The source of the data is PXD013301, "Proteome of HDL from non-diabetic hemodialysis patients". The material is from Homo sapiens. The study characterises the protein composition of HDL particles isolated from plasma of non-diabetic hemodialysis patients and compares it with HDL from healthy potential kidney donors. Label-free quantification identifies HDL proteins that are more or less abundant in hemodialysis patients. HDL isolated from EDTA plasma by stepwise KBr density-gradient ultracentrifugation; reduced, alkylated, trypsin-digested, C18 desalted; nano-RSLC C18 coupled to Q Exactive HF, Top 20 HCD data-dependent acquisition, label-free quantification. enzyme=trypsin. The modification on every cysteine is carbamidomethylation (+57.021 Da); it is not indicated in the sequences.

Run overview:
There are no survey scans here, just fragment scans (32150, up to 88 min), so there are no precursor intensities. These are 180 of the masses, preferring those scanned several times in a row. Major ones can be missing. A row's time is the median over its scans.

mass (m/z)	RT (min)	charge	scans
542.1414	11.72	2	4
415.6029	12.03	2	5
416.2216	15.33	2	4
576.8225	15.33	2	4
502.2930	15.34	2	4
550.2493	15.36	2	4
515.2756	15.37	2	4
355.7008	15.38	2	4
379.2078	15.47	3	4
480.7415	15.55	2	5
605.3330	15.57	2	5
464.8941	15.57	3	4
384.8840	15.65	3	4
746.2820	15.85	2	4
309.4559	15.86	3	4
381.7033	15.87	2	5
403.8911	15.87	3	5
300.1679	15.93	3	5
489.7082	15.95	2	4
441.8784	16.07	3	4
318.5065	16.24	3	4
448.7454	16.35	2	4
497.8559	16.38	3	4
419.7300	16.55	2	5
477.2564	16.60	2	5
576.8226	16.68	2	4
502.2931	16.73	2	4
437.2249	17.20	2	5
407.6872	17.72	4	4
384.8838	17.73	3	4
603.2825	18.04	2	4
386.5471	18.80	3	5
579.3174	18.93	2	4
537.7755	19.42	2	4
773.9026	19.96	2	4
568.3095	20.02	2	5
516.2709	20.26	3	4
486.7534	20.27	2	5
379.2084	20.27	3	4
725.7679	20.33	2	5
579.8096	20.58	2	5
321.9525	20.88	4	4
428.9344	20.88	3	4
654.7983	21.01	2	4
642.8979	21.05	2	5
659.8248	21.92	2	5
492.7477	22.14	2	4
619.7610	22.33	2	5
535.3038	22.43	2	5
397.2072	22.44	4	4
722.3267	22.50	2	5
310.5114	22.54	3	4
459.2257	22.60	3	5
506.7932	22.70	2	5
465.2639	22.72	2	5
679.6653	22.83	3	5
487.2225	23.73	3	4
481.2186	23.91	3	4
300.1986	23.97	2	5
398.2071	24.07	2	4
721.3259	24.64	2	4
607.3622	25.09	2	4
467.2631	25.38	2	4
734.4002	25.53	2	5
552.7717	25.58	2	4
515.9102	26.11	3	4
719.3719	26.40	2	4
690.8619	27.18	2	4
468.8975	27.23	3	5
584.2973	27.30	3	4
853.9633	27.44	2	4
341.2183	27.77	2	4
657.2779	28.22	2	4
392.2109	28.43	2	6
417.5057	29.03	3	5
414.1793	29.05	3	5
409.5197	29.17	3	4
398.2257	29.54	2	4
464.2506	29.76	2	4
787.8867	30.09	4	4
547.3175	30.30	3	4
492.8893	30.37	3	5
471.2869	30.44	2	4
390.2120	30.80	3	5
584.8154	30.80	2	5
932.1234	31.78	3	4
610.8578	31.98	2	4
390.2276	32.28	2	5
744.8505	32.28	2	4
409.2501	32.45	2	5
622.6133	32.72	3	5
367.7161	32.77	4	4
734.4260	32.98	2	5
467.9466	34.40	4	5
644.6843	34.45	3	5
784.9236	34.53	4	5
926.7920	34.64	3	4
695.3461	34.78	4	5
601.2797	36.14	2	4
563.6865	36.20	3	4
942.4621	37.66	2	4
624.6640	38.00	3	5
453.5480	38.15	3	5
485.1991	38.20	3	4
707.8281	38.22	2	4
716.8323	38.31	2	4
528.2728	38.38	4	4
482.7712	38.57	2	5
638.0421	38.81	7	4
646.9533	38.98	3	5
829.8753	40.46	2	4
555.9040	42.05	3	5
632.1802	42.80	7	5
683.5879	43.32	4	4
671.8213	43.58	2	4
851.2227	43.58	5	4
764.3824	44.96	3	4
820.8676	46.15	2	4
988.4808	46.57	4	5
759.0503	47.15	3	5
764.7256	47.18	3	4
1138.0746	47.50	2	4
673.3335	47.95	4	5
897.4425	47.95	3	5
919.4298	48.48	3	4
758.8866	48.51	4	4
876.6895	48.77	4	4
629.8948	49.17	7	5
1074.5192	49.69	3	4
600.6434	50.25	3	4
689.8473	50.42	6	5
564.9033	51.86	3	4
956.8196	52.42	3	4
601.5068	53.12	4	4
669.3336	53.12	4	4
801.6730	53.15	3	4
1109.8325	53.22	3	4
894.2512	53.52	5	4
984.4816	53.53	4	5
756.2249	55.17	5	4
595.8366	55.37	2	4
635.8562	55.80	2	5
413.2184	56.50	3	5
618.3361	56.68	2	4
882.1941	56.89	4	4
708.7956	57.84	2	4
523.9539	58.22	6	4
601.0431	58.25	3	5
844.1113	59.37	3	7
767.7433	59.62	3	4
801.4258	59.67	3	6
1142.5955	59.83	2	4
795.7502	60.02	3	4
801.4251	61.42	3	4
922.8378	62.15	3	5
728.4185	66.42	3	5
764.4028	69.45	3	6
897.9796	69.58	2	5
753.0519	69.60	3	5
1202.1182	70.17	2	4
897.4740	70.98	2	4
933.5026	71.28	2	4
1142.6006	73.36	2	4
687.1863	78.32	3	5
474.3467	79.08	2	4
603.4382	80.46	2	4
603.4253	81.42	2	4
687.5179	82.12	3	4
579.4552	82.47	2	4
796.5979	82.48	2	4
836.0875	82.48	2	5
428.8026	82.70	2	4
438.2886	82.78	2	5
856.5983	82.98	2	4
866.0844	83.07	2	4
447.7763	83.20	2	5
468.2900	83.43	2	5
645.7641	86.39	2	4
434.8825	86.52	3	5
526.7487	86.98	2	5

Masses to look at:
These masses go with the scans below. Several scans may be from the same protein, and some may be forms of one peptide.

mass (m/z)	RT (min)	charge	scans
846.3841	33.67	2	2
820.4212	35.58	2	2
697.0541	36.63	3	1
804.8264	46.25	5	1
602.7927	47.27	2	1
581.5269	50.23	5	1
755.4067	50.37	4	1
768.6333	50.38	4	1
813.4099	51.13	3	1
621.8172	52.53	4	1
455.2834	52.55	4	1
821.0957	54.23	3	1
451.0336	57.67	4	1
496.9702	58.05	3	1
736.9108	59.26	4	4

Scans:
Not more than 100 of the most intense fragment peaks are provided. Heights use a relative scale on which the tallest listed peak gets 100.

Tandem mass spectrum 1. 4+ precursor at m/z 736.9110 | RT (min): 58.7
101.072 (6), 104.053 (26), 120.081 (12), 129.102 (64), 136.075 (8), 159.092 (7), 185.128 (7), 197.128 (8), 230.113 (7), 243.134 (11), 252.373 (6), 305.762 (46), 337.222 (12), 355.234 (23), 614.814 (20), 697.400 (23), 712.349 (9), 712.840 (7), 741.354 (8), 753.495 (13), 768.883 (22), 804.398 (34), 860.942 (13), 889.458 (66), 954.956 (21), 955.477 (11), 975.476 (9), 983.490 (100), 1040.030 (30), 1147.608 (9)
Sequence: [+42.0106]-AKLIALTLLGMGLALFRNHQSSYQTR, probable, 90%
Source protein: Serum paraoxonase/arylesterase 1 (PON1, P27169)
Marked peaks: 741.354 -> y6 | 712.349 -> y11^2 | 768.883 -> y12^2 | 804.398 -> y13^2 | 860.942 -> y14^2 | 889.458 -> y15^2 | 983.490 -> y17^2 | 1040.030 -> y18^2 | 355.234 -> b3 | 753.495 -> b7 | 337.222 -> b3-H2O | 185.128 -> internal IA | 230.113 -> internal QT | 101.072 -> imm Q | 104.053 -> imm M | 120.081 -> imm F | 136.075 -> imm Y

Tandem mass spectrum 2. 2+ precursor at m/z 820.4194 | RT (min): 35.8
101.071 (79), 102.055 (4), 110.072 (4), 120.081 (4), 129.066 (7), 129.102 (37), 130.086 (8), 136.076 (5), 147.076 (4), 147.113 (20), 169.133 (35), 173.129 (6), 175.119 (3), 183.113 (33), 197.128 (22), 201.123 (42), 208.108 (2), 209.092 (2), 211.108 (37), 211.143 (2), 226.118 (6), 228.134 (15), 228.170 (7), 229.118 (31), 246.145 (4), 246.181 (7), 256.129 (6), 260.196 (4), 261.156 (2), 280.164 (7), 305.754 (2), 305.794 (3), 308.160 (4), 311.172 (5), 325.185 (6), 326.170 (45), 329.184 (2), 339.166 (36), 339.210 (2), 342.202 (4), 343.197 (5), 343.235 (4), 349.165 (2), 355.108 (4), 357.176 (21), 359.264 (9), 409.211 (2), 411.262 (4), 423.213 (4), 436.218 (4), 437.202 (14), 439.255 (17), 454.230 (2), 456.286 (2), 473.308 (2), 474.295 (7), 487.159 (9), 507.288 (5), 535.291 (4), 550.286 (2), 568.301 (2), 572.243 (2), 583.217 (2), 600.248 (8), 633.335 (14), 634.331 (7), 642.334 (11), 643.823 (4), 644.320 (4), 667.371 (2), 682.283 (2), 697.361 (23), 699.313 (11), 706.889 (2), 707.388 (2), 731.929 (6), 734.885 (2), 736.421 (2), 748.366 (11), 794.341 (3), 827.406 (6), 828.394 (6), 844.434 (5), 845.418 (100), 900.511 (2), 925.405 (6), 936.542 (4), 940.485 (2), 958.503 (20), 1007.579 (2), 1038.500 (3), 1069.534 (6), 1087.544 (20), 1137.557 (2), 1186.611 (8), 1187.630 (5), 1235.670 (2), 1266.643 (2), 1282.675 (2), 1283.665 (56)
Sequence: EVQPVELPN[+0.9840]CNLVK, favoured, 80% or EVQPVELPNCN[+0.9840]LVK, outside chance, 20%
These differ only in where the modification sits.
Source protein: Serum paraoxonase/arylesterase 1 (PON1, P27169)
Marked peaks under the best match: 147.113 -> y1 | 246.181 -> y2 | 359.264 -> y3 | 473.308 -> y4 | 633.335 -> y5 | 748.366 -> y6 | 845.418 -> y7 | 423.213 -> y7^2 | 958.503 -> y8 | 1087.544 -> y9 | 1186.611 -> y10 | 1283.665 -> y11 | 642.334 -> y11^2 | 229.118 -> b2 | 357.176 -> b3 | 454.230 -> b4 | 129.102 -> y1-H2O | 130.086 -> y1-NH3 | 228.170 -> y2-H2O | 456.286 -> y4-NH3 | 828.394 -> y7-NH3 | 1069.534 -> y9-H2O | 1266.643 -> y11-NH3 | 697.361 -> y12-H2O^2 | 211.108 -> b2-H2O | 339.166 -> b3-H2O | 436.218 -> b4-H2O | 437.202 -> b4-NH3 | 535.291 -> b5-H2O | 102.055 -> a1 | 201.123 -> a2 | 329.184 -> a3 | 169.133 -> internal PV-CO | 197.128 -> internal PV | 211.143 -> internal LP | 226.118 -> internal QP | 228.134 -> internal VQ | 308.160 -> internal PVE-H2O | 325.185 -> internal VQP | 326.170 -> internal PVE | 342.202 -> internal VEL | 439.255 -> internal PVEL | 487.159 -> internal PN[+0.9840]CN | 600.248 -> internal PN[+0.9840]CNL | 699.313 -> internal PN[+0.9840]CNLV | 101.071 -> imm Q

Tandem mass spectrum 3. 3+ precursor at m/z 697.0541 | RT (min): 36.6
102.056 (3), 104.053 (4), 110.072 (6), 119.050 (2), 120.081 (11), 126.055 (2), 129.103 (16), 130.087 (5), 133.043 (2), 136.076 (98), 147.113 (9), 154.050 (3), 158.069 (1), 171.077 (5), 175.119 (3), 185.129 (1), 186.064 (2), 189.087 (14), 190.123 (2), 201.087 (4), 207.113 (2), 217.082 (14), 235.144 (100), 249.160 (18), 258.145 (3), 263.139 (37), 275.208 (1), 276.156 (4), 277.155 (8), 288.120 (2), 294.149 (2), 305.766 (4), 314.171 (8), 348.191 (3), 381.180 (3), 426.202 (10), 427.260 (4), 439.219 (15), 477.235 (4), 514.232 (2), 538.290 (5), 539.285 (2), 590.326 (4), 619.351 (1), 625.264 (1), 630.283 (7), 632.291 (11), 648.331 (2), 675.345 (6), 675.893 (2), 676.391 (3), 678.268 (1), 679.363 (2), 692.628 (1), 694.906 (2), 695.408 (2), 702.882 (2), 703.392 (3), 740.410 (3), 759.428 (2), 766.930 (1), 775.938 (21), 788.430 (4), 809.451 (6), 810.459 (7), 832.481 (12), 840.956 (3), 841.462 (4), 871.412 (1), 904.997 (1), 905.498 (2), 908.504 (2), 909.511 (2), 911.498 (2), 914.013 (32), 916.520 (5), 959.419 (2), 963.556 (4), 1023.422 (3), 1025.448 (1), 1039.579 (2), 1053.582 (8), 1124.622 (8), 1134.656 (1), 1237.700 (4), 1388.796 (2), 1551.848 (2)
Sequence: YVYIAELLAHKIHVYEK, secure, 99%
Source protein: Serum paraoxonase/arylesterase 1 (PON1, P27169)
Marked peaks: 147.113 -> y1 | 276.156 -> y2 | 439.219 -> y3 | 538.290 -> y4 | 675.345 -> y5 | 788.430 -> y6 | 916.520 -> y7 | 1053.582 -> y8 | 1124.622 -> y9 | 1237.700 -> y10 | 619.351 -> y10^2 | 675.893 -> y11^2 | 740.410 -> y12^2 | 775.938 -> y13^2 | 832.481 -> y14^2 | 914.013 -> y15^2 | 963.556 -> y16^2 | 263.139 -> b2 | 426.202 -> b3 | 539.285 -> b4 | 1551.848 -> b13 | 129.103 -> y1-H2O | 130.087 -> y1-NH3 | 258.145 -> y2-H2O | 766.930 -> y13-H2O^2 | 904.997 -> y15-H2O^2 | 905.498 -> y15-NH3^2 | 235.144 -> a2 | 185.129 -> internal IA | 201.087 -> internal AE | 249.160 -> internal YI-CO | 277.155 -> internal YI | 314.171 -> internal IAE | 348.191 -> internal YIA | 477.235 -> internal YIAE | 102.056 -> imm E | 110.072 -> imm H | 136.076 -> imm Y | 676.391 -> y11^2 M+1

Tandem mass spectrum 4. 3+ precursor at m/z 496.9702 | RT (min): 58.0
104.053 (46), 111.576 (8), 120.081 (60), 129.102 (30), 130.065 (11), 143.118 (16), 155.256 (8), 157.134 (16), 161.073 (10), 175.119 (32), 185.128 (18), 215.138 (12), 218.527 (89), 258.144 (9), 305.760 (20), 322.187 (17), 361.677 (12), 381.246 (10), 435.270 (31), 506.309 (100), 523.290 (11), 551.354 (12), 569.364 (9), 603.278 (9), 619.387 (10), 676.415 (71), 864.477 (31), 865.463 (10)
Sequence: IALTLLGMGLALFR, secure, 99%
Source protein: Serum paraoxonase/arylesterase 1 (PON1, P27169)
Marked peaks: 175.119 -> y1 | 322.187 -> y2 | 435.270 -> y3 | 506.309 -> y4 | 619.387 -> y5 | 676.415 -> y6 | 864.477 -> y8 | 185.128 -> b2 | 381.246 -> b4-H2O | 157.134 -> a2 | 215.138 -> internal LT | 104.053 -> imm M | 120.081 -> imm F

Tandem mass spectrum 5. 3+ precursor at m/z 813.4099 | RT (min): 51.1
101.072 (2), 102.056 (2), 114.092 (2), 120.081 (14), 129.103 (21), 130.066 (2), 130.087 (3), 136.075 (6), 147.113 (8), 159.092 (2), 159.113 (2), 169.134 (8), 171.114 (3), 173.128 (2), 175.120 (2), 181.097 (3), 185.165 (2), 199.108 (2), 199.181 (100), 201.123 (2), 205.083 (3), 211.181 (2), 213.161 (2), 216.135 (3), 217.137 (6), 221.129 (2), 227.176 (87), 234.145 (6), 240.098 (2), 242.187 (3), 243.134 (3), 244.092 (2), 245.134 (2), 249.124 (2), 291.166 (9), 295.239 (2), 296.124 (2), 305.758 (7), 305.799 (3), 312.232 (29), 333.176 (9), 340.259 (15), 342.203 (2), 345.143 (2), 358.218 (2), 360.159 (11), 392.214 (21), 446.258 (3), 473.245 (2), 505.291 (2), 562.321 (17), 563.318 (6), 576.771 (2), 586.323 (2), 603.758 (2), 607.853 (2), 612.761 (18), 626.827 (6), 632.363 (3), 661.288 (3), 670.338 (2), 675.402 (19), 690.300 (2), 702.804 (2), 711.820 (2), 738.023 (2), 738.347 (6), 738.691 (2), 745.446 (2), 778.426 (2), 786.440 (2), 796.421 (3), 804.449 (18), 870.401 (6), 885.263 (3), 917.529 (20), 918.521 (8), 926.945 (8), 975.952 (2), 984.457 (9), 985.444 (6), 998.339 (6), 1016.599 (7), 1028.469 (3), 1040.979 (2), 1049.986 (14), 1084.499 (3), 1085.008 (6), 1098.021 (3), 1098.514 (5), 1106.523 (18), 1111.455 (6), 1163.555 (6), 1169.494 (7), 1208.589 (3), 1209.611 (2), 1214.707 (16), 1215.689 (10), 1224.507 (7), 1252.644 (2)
Sequence: ILLMDLNEEDPTVLELGITGSK, carrying a potassium ion in place of a proton (+37.956 Da) at an undetermined site, probable, 90%
Source protein: Serum paraoxonase/arylesterase 1 (PON1, P27169)
Marked peaks: 147.113 -> y1 | 234.145 -> y2 | 291.166 -> y3 | 392.214 -> y4 | 505.291 -> y5 | 562.321 -> y6 | 675.402 -> y7 | 804.449 -> y8 | 917.529 -> y9 | 1016.599 -> y10 | 1214.707 -> y12 | 607.853 -> y12^2 | 870.401 -> y16^2 | 926.945 -> y17^2 | 984.457 -> y18^2 | 1049.986 -> y19^2 | 1106.523 -> y20^2 | 738.023 -> y20^3 | 227.176 -> b2 | 340.259 -> b3 | 586.323 -> b5 | 1224.507 -> b10 | 129.103 -> y1-H2O | 130.087 -> y1-NH3 | 216.135 -> y2-H2O | 786.440 -> y8-H2O | 975.952 -> y18-NH3^2 | 1040.979 -> y19-H2O^2 | 1098.021 -> y20-NH3^2 | 796.421 -> b7-NH3 | 199.181 -> a2 | 171.114 -> internal LG | 173.128 -> internal TV-CO | 181.097 -> internal PT-H2O | 185.165 -> internal VL-CO | 199.108 -> internal PT | 201.123 -> internal TV | 213.161 -> internal VL | 217.137 -> internal LM-CO | 243.134 -> internal LE | 245.134 -> internal LM | 342.203 -> internal VLE | 358.218 -> internal LLM | 360.159 -> internal LMD | 473.245 -> internal LLMD | 102.056 -> imm E | 1098.514 -> y20-NH3^2 M+1

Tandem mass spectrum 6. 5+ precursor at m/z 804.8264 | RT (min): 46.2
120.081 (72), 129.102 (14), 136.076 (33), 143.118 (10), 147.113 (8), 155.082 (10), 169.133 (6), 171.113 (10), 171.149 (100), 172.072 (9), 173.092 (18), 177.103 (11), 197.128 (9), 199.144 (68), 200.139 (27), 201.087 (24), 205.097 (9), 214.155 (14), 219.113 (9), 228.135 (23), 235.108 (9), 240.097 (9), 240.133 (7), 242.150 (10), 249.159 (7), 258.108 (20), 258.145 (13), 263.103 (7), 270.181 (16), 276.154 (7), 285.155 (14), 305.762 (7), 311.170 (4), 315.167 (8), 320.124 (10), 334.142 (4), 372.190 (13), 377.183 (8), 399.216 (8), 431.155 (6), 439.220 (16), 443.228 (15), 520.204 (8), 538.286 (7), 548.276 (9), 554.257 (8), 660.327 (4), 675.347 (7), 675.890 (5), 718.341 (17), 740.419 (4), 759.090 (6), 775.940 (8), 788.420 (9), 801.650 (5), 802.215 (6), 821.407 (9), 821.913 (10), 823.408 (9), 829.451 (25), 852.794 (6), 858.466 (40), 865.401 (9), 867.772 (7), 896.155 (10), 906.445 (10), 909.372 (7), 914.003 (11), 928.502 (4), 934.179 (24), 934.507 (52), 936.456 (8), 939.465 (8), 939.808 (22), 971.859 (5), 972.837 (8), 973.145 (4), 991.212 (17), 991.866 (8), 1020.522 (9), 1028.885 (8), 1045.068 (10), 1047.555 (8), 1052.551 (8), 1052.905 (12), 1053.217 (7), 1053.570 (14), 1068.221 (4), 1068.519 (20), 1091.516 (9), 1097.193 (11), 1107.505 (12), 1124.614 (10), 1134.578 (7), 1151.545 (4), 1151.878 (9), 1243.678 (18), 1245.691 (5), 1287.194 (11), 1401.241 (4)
Relative to scan 3, this peptide measures about 1930.96 Da heavier. Recurring here: that scan's y5, y6, y8, y9, y11^2, y12^2, y13^2 and y15^2.
Sequence: VVAEGFDFANGINISPDGKYVYIAELLAHKIHVYEK, secure, 99%
Source protein: Serum paraoxonase/arylesterase 1 (PON1, P27169)
Marked peaks: 147.113 -> y1 | 276.154 -> y2 | 439.220 -> y3 | 538.286 -> y4 | 675.347 -> y5 | 788.420 -> y6 | 1053.570 -> y8 | 1124.614 -> y9 | 675.890 -> y11^2 | 740.419 -> y12^2 | 775.940 -> y13^2 | 914.003 -> y15^2 | 1045.068 -> y17^2 | 1243.678 -> y21^2 | 829.451 -> y21^3 | 1287.194 -> y22^2 | 858.466 -> y22^3 | 896.155 -> y23^3 | 934.179 -> y24^3 | 971.859 -> y25^3 | 1028.885 -> y27^3 | 1052.551 -> y28^3 | 199.144 -> b2 | 270.181 -> b3 | 399.216 -> b4 | 718.341 -> b7 | 865.401 -> b8 | 936.456 -> b9 | 1107.505 -> b11 | 129.102 -> y1-H2O | 258.145 -> y2-H2O | 171.149 -> a2 | 143.118 -> internal VA-CO | 171.113 -> internal VA | 172.072 -> internal NG | 173.092 -> internal AE-CO | 177.103 -> internal GF-CO | 200.139 -> internal IN-CO | 201.087 -> internal AE | 205.097 -> internal GF | 219.113 -> internal FA | 228.135 -> internal IN | 235.108 -> internal FD-CO | 240.097 -> internal AEG-H2O | 258.108 -> internal AEG | 263.103 -> internal FD | 285.155 -> internal NGI | 315.167 -> internal NIS | 320.124 -> internal GFD | 334.142 -> internal EGF | 120.081 -> imm F | 136.076 -> imm Y | 934.507 -> y24^3 M+1

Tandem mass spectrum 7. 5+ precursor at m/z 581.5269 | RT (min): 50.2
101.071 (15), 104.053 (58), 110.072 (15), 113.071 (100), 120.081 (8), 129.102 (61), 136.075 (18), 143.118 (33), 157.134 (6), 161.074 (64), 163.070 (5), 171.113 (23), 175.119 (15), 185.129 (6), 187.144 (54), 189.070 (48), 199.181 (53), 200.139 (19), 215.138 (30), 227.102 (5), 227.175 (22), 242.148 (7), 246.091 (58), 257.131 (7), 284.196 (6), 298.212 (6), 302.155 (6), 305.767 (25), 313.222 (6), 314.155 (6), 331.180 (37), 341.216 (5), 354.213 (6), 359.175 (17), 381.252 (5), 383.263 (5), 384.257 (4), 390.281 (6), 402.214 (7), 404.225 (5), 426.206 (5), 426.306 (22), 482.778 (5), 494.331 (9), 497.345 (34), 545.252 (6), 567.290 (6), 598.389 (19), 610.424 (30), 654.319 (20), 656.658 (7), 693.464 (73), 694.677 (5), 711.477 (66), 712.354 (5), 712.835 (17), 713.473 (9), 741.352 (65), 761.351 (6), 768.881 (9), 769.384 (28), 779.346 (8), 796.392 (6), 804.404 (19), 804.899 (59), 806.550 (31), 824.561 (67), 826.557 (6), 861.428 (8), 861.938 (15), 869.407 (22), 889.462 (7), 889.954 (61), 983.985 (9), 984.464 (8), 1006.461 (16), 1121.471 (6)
Sequence: AKLIALTLLGMGLALFRN[+0.9840]HQSSYQTR, probable, 95%
Source protein: Serum paraoxonase/arylesterase 1 (PON1, P27169)
Marked peaks: 175.119 -> y1 | 404.225 -> y3 | 567.290 -> y4 | 654.319 -> y5 | 741.352 -> y6 | 869.407 -> y7 | 1006.461 -> y8 | 712.835 -> y11^2 | 769.384 -> y12^2 | 804.899 -> y13^2 | 861.428 -> y14^2 | 889.954 -> y15^2 | 983.985 -> y17^2 | 200.139 -> b2 | 313.222 -> b3 | 426.306 -> b4 | 497.345 -> b5 | 610.424 -> b6 | 711.477 -> b7 | 824.561 -> b8 | 426.206 -> y7-H2O^2 | 796.392 -> y13-NH3^2 | 693.464 -> b7-H2O | 806.550 -> b8-H2O | 143.118 -> internal LG-CO | 157.134 -> internal IA-CO | 161.074 -> internal GM-CO | 171.113 -> internal LG | 185.129 -> internal IA | 187.144 -> internal LT-CO | 189.070 -> internal GM | 199.181 -> internal LI-CO | 215.138 -> internal LT | 227.175 -> internal LI | 242.148 -> internal GLA | 246.091 -> internal GMG | 284.196 -> internal LLG | 298.212 -> internal LIA | 302.155 -> internal LGM | 359.175 -> internal LGMG | 101.071 -> imm Q | 104.053 -> imm M | 110.072 -> imm H | 120.081 -> imm F | 136.075 -> imm Y

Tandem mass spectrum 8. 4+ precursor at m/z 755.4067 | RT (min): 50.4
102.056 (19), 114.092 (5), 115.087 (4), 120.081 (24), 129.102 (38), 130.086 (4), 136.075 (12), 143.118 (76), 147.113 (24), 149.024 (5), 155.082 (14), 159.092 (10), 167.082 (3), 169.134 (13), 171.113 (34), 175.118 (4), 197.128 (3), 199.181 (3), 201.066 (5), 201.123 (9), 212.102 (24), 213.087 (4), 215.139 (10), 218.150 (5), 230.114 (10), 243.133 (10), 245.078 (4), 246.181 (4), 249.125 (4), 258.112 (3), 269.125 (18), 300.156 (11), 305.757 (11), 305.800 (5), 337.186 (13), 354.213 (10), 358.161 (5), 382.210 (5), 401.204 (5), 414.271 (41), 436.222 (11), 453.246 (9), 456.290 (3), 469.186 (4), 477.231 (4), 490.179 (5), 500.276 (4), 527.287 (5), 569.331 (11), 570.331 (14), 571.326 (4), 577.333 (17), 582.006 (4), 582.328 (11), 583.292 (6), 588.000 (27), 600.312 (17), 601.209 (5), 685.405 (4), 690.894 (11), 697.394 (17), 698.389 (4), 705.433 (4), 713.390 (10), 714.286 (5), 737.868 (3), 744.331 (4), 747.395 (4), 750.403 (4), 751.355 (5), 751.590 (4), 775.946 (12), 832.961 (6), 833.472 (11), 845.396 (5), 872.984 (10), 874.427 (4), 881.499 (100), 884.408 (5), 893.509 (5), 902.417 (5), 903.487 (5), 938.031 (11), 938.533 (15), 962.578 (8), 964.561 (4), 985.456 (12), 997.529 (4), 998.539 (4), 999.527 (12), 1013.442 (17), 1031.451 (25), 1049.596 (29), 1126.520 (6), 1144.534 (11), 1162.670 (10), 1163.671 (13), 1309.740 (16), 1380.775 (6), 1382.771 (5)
Sequence: GIETGSEDLEILPNGLAFISSGLKYPGIK, secure, 99%
Source protein: Serum paraoxonase/arylesterase 1 (PON1, P27169)
Marked peaks: 147.113 -> y1 | 414.271 -> y4 | 577.333 -> y5 | 705.433 -> y6 | 962.578 -> y9 | 1049.596 -> y10 | 1162.670 -> y11 | 1309.740 -> y12 | 1380.775 -> y13 | 690.894 -> y13^2 | 775.946 -> y15^2 | 832.961 -> y16^2 | 881.499 -> y17^2 | 588.000 -> y17^3 | 938.031 -> y18^2 | 171.113 -> b2 | 300.156 -> b3 | 401.204 -> b4 | 902.417 -> b9 | 1031.451 -> b10 | 1144.534 -> b11 | 129.102 -> y1-H2O | 130.086 -> y1-NH3 | 872.984 -> y17-NH3^2 | 884.408 -> b9-H2O | 1013.442 -> b10-H2O | 1126.520 -> b11-H2O | 143.118 -> a2 | 155.082 -> internal PG | 201.123 -> internal IS | 212.102 -> internal PN | 215.139 -> internal IE-CO | 243.133 -> internal IE | 245.078 -> internal ED | 269.125 -> internal PNG | 358.161 -> internal EDL | 382.210 -> internal LPNG | 453.246 -> internal PNGLA | 600.312 -> internal PNGLAF | 102.056 -> imm E | 120.081 -> imm F | 136.075 -> imm Y | 938.533 -> y18^2 M+1 | 1163.671 -> y11 M+1

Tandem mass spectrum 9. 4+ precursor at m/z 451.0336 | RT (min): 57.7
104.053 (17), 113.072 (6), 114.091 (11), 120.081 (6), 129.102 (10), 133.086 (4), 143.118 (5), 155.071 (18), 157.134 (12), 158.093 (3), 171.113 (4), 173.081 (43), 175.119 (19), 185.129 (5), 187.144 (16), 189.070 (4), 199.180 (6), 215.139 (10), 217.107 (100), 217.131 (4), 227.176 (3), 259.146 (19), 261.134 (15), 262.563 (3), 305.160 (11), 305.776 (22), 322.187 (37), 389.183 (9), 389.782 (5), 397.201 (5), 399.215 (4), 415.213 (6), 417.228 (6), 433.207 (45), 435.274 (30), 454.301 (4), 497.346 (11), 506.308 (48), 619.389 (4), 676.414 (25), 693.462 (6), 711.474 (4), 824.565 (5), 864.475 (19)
Relative to scan 4, this peptide measures about 312.22 Da heavier. The peaks in common include scan 4's y1, y2, y3, y4, y5, y6 and y8. Moved by the same mass: that scan's b2 to 497.346 (b5 here).
Sequence: AKLIALTLLGMGLALFR, secure, 98%
Source protein: Serum paraoxonase/arylesterase 1 (PON1, P27169)
Marked peaks: 175.119 -> y1 | 322.187 -> y2 | 435.274 -> y3 | 506.308 -> y4 | 619.389 -> y5 | 676.414 -> y6 | 864.475 -> y8 | 497.346 -> b5 | 711.474 -> b7 | 824.565 -> b8 | 158.093 -> y1-NH3 | 305.160 -> y2-NH3 | 693.462 -> b7-H2O | 104.053 -> imm M | 120.081 -> imm F

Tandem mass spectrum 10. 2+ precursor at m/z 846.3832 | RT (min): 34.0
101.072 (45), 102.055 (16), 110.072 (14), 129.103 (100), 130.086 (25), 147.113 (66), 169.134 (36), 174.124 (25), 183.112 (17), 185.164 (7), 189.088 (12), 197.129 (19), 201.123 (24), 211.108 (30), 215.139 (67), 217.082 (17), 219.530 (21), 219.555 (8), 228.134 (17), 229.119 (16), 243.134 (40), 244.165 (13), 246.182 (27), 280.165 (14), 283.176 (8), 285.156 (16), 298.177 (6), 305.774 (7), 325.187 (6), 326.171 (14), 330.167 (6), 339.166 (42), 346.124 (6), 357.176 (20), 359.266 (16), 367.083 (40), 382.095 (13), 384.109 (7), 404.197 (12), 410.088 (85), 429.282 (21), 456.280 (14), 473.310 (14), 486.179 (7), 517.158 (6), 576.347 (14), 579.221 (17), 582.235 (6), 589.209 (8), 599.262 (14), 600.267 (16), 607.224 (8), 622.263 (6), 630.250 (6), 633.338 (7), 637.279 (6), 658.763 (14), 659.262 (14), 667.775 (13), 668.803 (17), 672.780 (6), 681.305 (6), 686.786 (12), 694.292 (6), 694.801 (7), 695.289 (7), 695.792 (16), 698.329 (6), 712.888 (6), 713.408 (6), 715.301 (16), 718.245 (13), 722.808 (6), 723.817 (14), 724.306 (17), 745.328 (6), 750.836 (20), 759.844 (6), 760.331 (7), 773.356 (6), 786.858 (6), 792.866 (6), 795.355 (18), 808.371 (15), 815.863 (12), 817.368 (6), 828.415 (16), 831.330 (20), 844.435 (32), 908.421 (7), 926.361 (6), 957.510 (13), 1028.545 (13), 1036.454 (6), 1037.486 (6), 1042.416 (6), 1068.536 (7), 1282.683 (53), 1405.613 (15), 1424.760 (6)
Sequence: EVQPVELPNCNLVK with an iron(III) ion in place of three protons (+52.911 Da) (unlocalised), probable, 90%
Source protein: Serum paraoxonase/arylesterase 1 (PON1, P27169)
Marked peaks: 147.113 -> y1 | 246.182 -> y2 | 359.266 -> y3 | 473.310 -> y4 | 633.338 -> y5 | 844.435 -> y7 | 957.510 -> y8 | 1282.683 -> y11 | 410.088 -> b3 | 129.103 -> y1-H2O | 130.086 -> y1-NH3 | 456.280 -> y4-NH3 | 382.095 -> a3 | 325.187 -> internal VQP | 326.171 -> internal PVE | 486.179 -> internal PNCN | 599.262 -> internal PNCNL | 698.329 -> internal PNCNLV | 101.072 -> imm Q | 102.055 -> imm E

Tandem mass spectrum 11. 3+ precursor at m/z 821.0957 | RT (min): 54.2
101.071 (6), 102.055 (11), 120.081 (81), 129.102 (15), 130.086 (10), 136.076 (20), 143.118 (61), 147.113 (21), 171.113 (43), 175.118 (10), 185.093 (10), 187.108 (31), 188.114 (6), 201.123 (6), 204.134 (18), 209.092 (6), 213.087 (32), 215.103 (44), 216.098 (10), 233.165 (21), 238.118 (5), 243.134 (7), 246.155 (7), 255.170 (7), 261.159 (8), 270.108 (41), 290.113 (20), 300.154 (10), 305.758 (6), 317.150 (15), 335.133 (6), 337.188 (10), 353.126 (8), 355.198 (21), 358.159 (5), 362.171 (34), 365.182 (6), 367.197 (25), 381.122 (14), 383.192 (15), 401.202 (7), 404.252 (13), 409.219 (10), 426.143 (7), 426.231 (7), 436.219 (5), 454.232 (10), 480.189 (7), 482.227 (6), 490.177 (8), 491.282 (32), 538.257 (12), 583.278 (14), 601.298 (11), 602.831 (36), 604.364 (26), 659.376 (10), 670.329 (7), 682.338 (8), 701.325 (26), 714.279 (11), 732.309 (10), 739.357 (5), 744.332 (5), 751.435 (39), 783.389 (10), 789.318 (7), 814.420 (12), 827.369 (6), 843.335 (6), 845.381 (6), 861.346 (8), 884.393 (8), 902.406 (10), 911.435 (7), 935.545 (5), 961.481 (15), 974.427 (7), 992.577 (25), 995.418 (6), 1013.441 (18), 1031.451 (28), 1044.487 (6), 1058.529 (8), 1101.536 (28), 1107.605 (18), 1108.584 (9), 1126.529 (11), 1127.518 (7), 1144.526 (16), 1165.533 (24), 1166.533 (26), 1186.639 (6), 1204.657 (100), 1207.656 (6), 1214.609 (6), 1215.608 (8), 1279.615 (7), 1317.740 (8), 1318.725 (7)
Compared with scan 8, the neutral mass is about 557.33 Da lighter. Recurring here: that scan's b2, b3, b4, b9, b10, b11 and y1. Moved by the same mass, divided by the ion's charge: that scan's y17^2 to 602.831 (y12^2 here), y18^2 to 659.376 (y13^2 here).
Sequence: GIETGSEDLEILPN[+0.9840]GLAFISSGLK, secure, 98%
Source protein: Serum paraoxonase/arylesterase 1 (PON1, P27169)
Marked peaks: 147.113 -> y1 | 404.252 -> y4 | 491.282 -> y5 | 604.364 -> y6 | 751.435 -> y7 | 992.577 -> y10 | 1107.605 -> y11 | 1204.657 -> y12 | 602.831 -> y12^2 | 1317.740 -> y13 | 659.376 -> y13^2 | 171.113 -> b2 | 300.154 -> b3 | 401.202 -> b4 | 789.318 -> b8 | 902.406 -> b9 | 1031.451 -> b10 | 1144.526 -> b11 | 129.102 -> y1-H2O | 130.086 -> y1-NH3 | 1186.639 -> y12-H2O | 383.192 -> b4-H2O | 884.393 -> b9-H2O | 1013.441 -> b10-H2O | 1126.529 -> b11-H2O | 143.118 -> a2 | 185.093 -> internal PN[+0.9840]-CO | 201.123 -> internal IS | 213.087 -> internal PN[+0.9840] | 233.165 -> internal FI-CO | 243.134 -> internal IE | 261.159 -> internal FI | 270.108 -> internal PN[+0.9840]G | 358.159 -> internal EDL | 454.232 -> internal PN[+0.9840]GLA | 601.298 -> internal PN[+0.9840]GLAF | 102.055 -> imm E | 120.081 -> imm F

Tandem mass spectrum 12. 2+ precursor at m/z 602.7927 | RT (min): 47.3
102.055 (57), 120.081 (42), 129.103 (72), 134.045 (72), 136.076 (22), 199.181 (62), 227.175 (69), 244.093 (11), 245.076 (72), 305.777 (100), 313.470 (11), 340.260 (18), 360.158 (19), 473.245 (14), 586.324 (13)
Compared with scan 5, the neutral mass is about 1233.64 Da lighter. Shared peaks include scan 5's b2, b3 and b5.
Sequence: ILLMDLNEED, probable, 85%
Source protein: Serum paraoxonase/arylesterase 1 (PON1, P27169)
Marked peaks: 134.045 -> y1 | 227.175 -> b2 | 340.260 -> b3 | 586.324 -> b5 | 245.076 -> y2-H2O | 199.181 -> a2 | 244.093 -> internal NE | 360.158 -> internal LMD | 473.245 -> internal LLMD | 102.055 -> imm E

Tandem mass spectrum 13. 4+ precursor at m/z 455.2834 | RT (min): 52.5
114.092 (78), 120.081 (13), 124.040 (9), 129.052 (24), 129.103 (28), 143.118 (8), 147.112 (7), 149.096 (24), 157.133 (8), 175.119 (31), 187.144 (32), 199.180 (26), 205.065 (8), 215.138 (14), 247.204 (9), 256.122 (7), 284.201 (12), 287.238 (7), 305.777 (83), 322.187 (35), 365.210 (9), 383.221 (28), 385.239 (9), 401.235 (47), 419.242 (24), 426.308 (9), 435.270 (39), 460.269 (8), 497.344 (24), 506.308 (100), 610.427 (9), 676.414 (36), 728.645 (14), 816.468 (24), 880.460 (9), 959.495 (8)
Sequence: AKLIALTLLGM[+15.9949]GLALFR isolated at M+1, secure, 99%
Source protein: Serum paraoxonase/arylesterase 1 (PON1, P27169)
Marked peaks: 175.119 -> y1 | 322.187 -> y2 | 435.270 -> y3 | 506.308 -> y4 | 676.414 -> y6 | 426.308 -> b4 | 497.344 -> b5 | 610.427 -> b6 | 816.468 -> y8-CH4SO | 120.081 -> imm F

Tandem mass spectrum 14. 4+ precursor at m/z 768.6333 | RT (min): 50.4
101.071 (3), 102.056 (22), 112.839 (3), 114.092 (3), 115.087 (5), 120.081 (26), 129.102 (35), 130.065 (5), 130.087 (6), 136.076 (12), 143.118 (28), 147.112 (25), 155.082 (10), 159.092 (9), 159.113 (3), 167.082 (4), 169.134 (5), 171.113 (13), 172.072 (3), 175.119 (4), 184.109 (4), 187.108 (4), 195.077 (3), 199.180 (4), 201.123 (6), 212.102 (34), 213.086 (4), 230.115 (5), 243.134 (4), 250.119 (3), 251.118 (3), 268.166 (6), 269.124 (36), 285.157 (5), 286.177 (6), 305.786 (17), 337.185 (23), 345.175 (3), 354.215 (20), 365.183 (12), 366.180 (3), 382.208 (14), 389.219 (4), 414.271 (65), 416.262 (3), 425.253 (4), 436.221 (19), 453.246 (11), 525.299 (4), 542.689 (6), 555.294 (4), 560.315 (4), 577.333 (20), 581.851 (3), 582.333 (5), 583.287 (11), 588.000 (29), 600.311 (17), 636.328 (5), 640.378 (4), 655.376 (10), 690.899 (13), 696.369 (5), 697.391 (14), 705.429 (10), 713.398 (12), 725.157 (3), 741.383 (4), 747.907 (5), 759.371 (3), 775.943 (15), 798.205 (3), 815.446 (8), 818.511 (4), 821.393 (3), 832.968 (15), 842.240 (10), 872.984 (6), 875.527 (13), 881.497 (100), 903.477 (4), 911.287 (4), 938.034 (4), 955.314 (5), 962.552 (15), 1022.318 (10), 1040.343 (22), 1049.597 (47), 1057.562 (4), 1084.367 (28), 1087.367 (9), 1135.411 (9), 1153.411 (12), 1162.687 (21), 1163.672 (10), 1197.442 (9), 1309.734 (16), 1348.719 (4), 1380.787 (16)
Against scan 8, the neutral mass is about 52.91 Da heavier. Shared peaks include scan 8's y12, y13, y13^2, y15^2, y16^2, y17^2, y17^3 and y18^2. Moved by the same mass: that scan's b9 to 955.314, b10 to 1084.367, b11 to 1197.442.
Sequence: GIETGSEDLEILPNGLAFISSGLKYPGIK and an iron(III) ion in place of three protons (+52.911 Da), position not fixed by the fragments, probable, 90%
Source protein: Serum paraoxonase/arylesterase 1 (PON1, P27169)
Marked peaks: 147.112 -> y1 | 159.113 -> y3^2 | 414.271 -> y4 | 577.333 -> y5 | 705.429 -> y6 | 818.511 -> y7 | 875.527 -> y8 | 962.552 -> y9 | 1049.597 -> y10 | 525.299 -> y10^2 | 1162.687 -> y11 | 581.851 -> y11^2 | 1309.734 -> y12 | 655.376 -> y12^2 | 1380.787 -> y13 | 690.899 -> y13^2 | 775.943 -> y15^2 | 832.968 -> y16^2 | 881.497 -> y17^2 | 588.000 -> y17^3 | 938.034 -> y18^2 | 171.113 -> b2 | 842.240 -> b8 | 955.314 -> b9 | 1084.367 -> b10 | 1197.442 -> b11 | 129.102 -> y1-H2O | 130.087 -> y1-NH3 | 560.315 -> y5-NH3 | 872.984 -> y17-NH3^2 | 143.118 -> a2 | 155.082 -> internal PG | 172.072 -> internal NG | 184.109 -> internal PN-CO | 201.123 -> internal IS | 212.102 -> internal PN | 243.134 -> internal LE | 268.166 -> internal PGI | 269.124 -> internal PNG | 285.157 -> internal NGL | 345.175 -> internal ISSG | 382.208 -> internal LPNG | 389.219 -> internal KYP | 453.246 -> internal PNGLA | 600.311 -> internal PNGLAF | 102.056 -> imm E | 120.081 -> imm F | 136.076 -> imm Y

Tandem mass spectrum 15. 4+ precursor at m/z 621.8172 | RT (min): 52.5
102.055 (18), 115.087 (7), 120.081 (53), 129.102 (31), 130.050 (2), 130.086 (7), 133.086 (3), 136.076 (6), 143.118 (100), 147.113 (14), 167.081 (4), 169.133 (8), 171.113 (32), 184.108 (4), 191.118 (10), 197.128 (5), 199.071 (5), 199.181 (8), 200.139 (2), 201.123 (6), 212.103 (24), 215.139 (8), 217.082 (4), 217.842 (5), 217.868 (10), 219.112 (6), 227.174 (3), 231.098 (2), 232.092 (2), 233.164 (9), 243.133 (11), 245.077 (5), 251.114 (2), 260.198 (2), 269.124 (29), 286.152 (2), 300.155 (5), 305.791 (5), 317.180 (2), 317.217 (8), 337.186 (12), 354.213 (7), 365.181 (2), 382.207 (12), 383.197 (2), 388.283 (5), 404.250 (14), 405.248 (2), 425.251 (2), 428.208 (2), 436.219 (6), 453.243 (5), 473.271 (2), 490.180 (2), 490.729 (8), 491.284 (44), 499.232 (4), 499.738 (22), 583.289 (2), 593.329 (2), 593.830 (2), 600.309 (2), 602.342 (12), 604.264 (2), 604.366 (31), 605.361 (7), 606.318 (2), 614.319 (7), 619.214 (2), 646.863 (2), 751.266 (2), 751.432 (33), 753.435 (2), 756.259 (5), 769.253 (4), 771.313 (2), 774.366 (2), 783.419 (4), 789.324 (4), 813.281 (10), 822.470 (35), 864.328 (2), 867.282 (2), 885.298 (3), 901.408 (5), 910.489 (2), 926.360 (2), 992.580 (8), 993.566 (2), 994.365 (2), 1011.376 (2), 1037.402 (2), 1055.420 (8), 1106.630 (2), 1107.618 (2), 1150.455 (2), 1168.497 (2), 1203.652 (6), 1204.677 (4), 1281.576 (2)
Relative to scan 11, this peptide measures about 22.97 Da heavier. The peaks in common include that scan's b2, b3, y1, y4, y5, y6, y7 and y10.
Sequence: GIETGSEDLEILPNGLAFISSGLK + an aluminium ion in place of three protons (+23.958 Da) (site open), probable, 90%
Source protein: Serum paraoxonase/arylesterase 1 (PON1, P27169)
Marked peaks: 147.113 -> y1 | 260.198 -> y2 | 317.217 -> y3 | 404.250 -> y4 | 491.284 -> y5 | 604.366 -> y6 | 751.432 -> y7 | 822.470 -> y8 | 992.580 -> y10 | 1106.630 -> y11 | 1203.652 -> y12 | 602.342 -> y12^2 | 171.113 -> b2 | 300.155 -> b3 | 813.281 -> b8 | 926.360 -> b9 | 1055.420 -> b10 | 1168.497 -> b11 | 1281.576 -> b12 | 129.102 -> y1-H2O | 130.086 -> y1-NH3 | 473.271 -> y5-H2O | 593.329 -> y12-H2O^2 | 593.830 -> y12-NH3^2 | 383.197 -> b4-H2O | 1037.402 -> b10-H2O | 143.118 -> a2 | 184.108 -> internal PN-CO | 191.118 -> internal AF-CO | 199.181 -> internal IL-CO | 201.123 -> internal IS | 212.103 -> internal PN | 215.139 -> internal IE-CO | 219.112 -> internal AF | 227.174 -> internal IL | 231.098 -> internal ET | 232.092 -> internal SSG | 243.133 -> internal IE | 269.124 -> internal PNG | 382.207 -> internal LPNG | 453.243 -> internal PNGLA | 600.309 -> internal PNGLAF | 102.055 -> imm E | 120.081 -> imm F

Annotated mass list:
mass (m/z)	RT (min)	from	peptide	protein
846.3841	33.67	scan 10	EVQPVELPNCNLVK, carrying an iron(III) ion in place of three protons (+52.911 Da) at an undetermined site	PON1
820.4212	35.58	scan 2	EVQPVELPN[+0.9840]CNLVK (site uncertain)	PON1
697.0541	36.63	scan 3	YVYIAELLAHKIHVYEK	PON1
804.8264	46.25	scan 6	VVAEGFDFANGINISPDGKYVYIAELLAHKIHVYEK	PON1
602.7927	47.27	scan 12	ILLMDLNEED	PON1
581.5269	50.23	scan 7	AKLIALTLLGMGLALFRN[+0.9840]HQSSYQTR	PON1
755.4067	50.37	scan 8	GIETGSEDLEILPNGLAFISSGLKYPGIK	PON1
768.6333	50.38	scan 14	GIETGSEDLEILPNGLAFISSGLKYPGIK + an iron(III) ion in place of three protons (+52.911 Da) (site open)	PON1
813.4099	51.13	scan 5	ILLMDLNEEDPTVLELGITGSK + a potassium ion in place of a proton (+37.956 Da) (site open)	PON1
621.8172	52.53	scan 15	GIETGSEDLEILPNGLAFISSGLK + an aluminium ion in place of three protons (+23.958 Da) (site open)	PON1
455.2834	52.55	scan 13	AKLIALTLLGM[+15.9949]GLALFR isolated at M+1	PON1
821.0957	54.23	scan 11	GIETGSEDLEILPN[+0.9840]GLAFISSGLK	PON1
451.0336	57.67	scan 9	AKLIALTLLGMGLALFR	PON1
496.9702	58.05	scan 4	IALTLLGMGLALFR	PON1
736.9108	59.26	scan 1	[+42.0106]-AKLIALTLLGMGLALFRNHQSSYQTR	PON1

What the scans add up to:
- Scans 1, 2, 3, 4, 5, 6, 7, 8, 9, 10, 11, 12, 13, 14 and 15: 10 peptides of Serum paraoxonase/arylesterase 1 (PON1, P27169). These scans cover residues 2-27, 33-75, 85-106 and 215-250 of its 355 residues.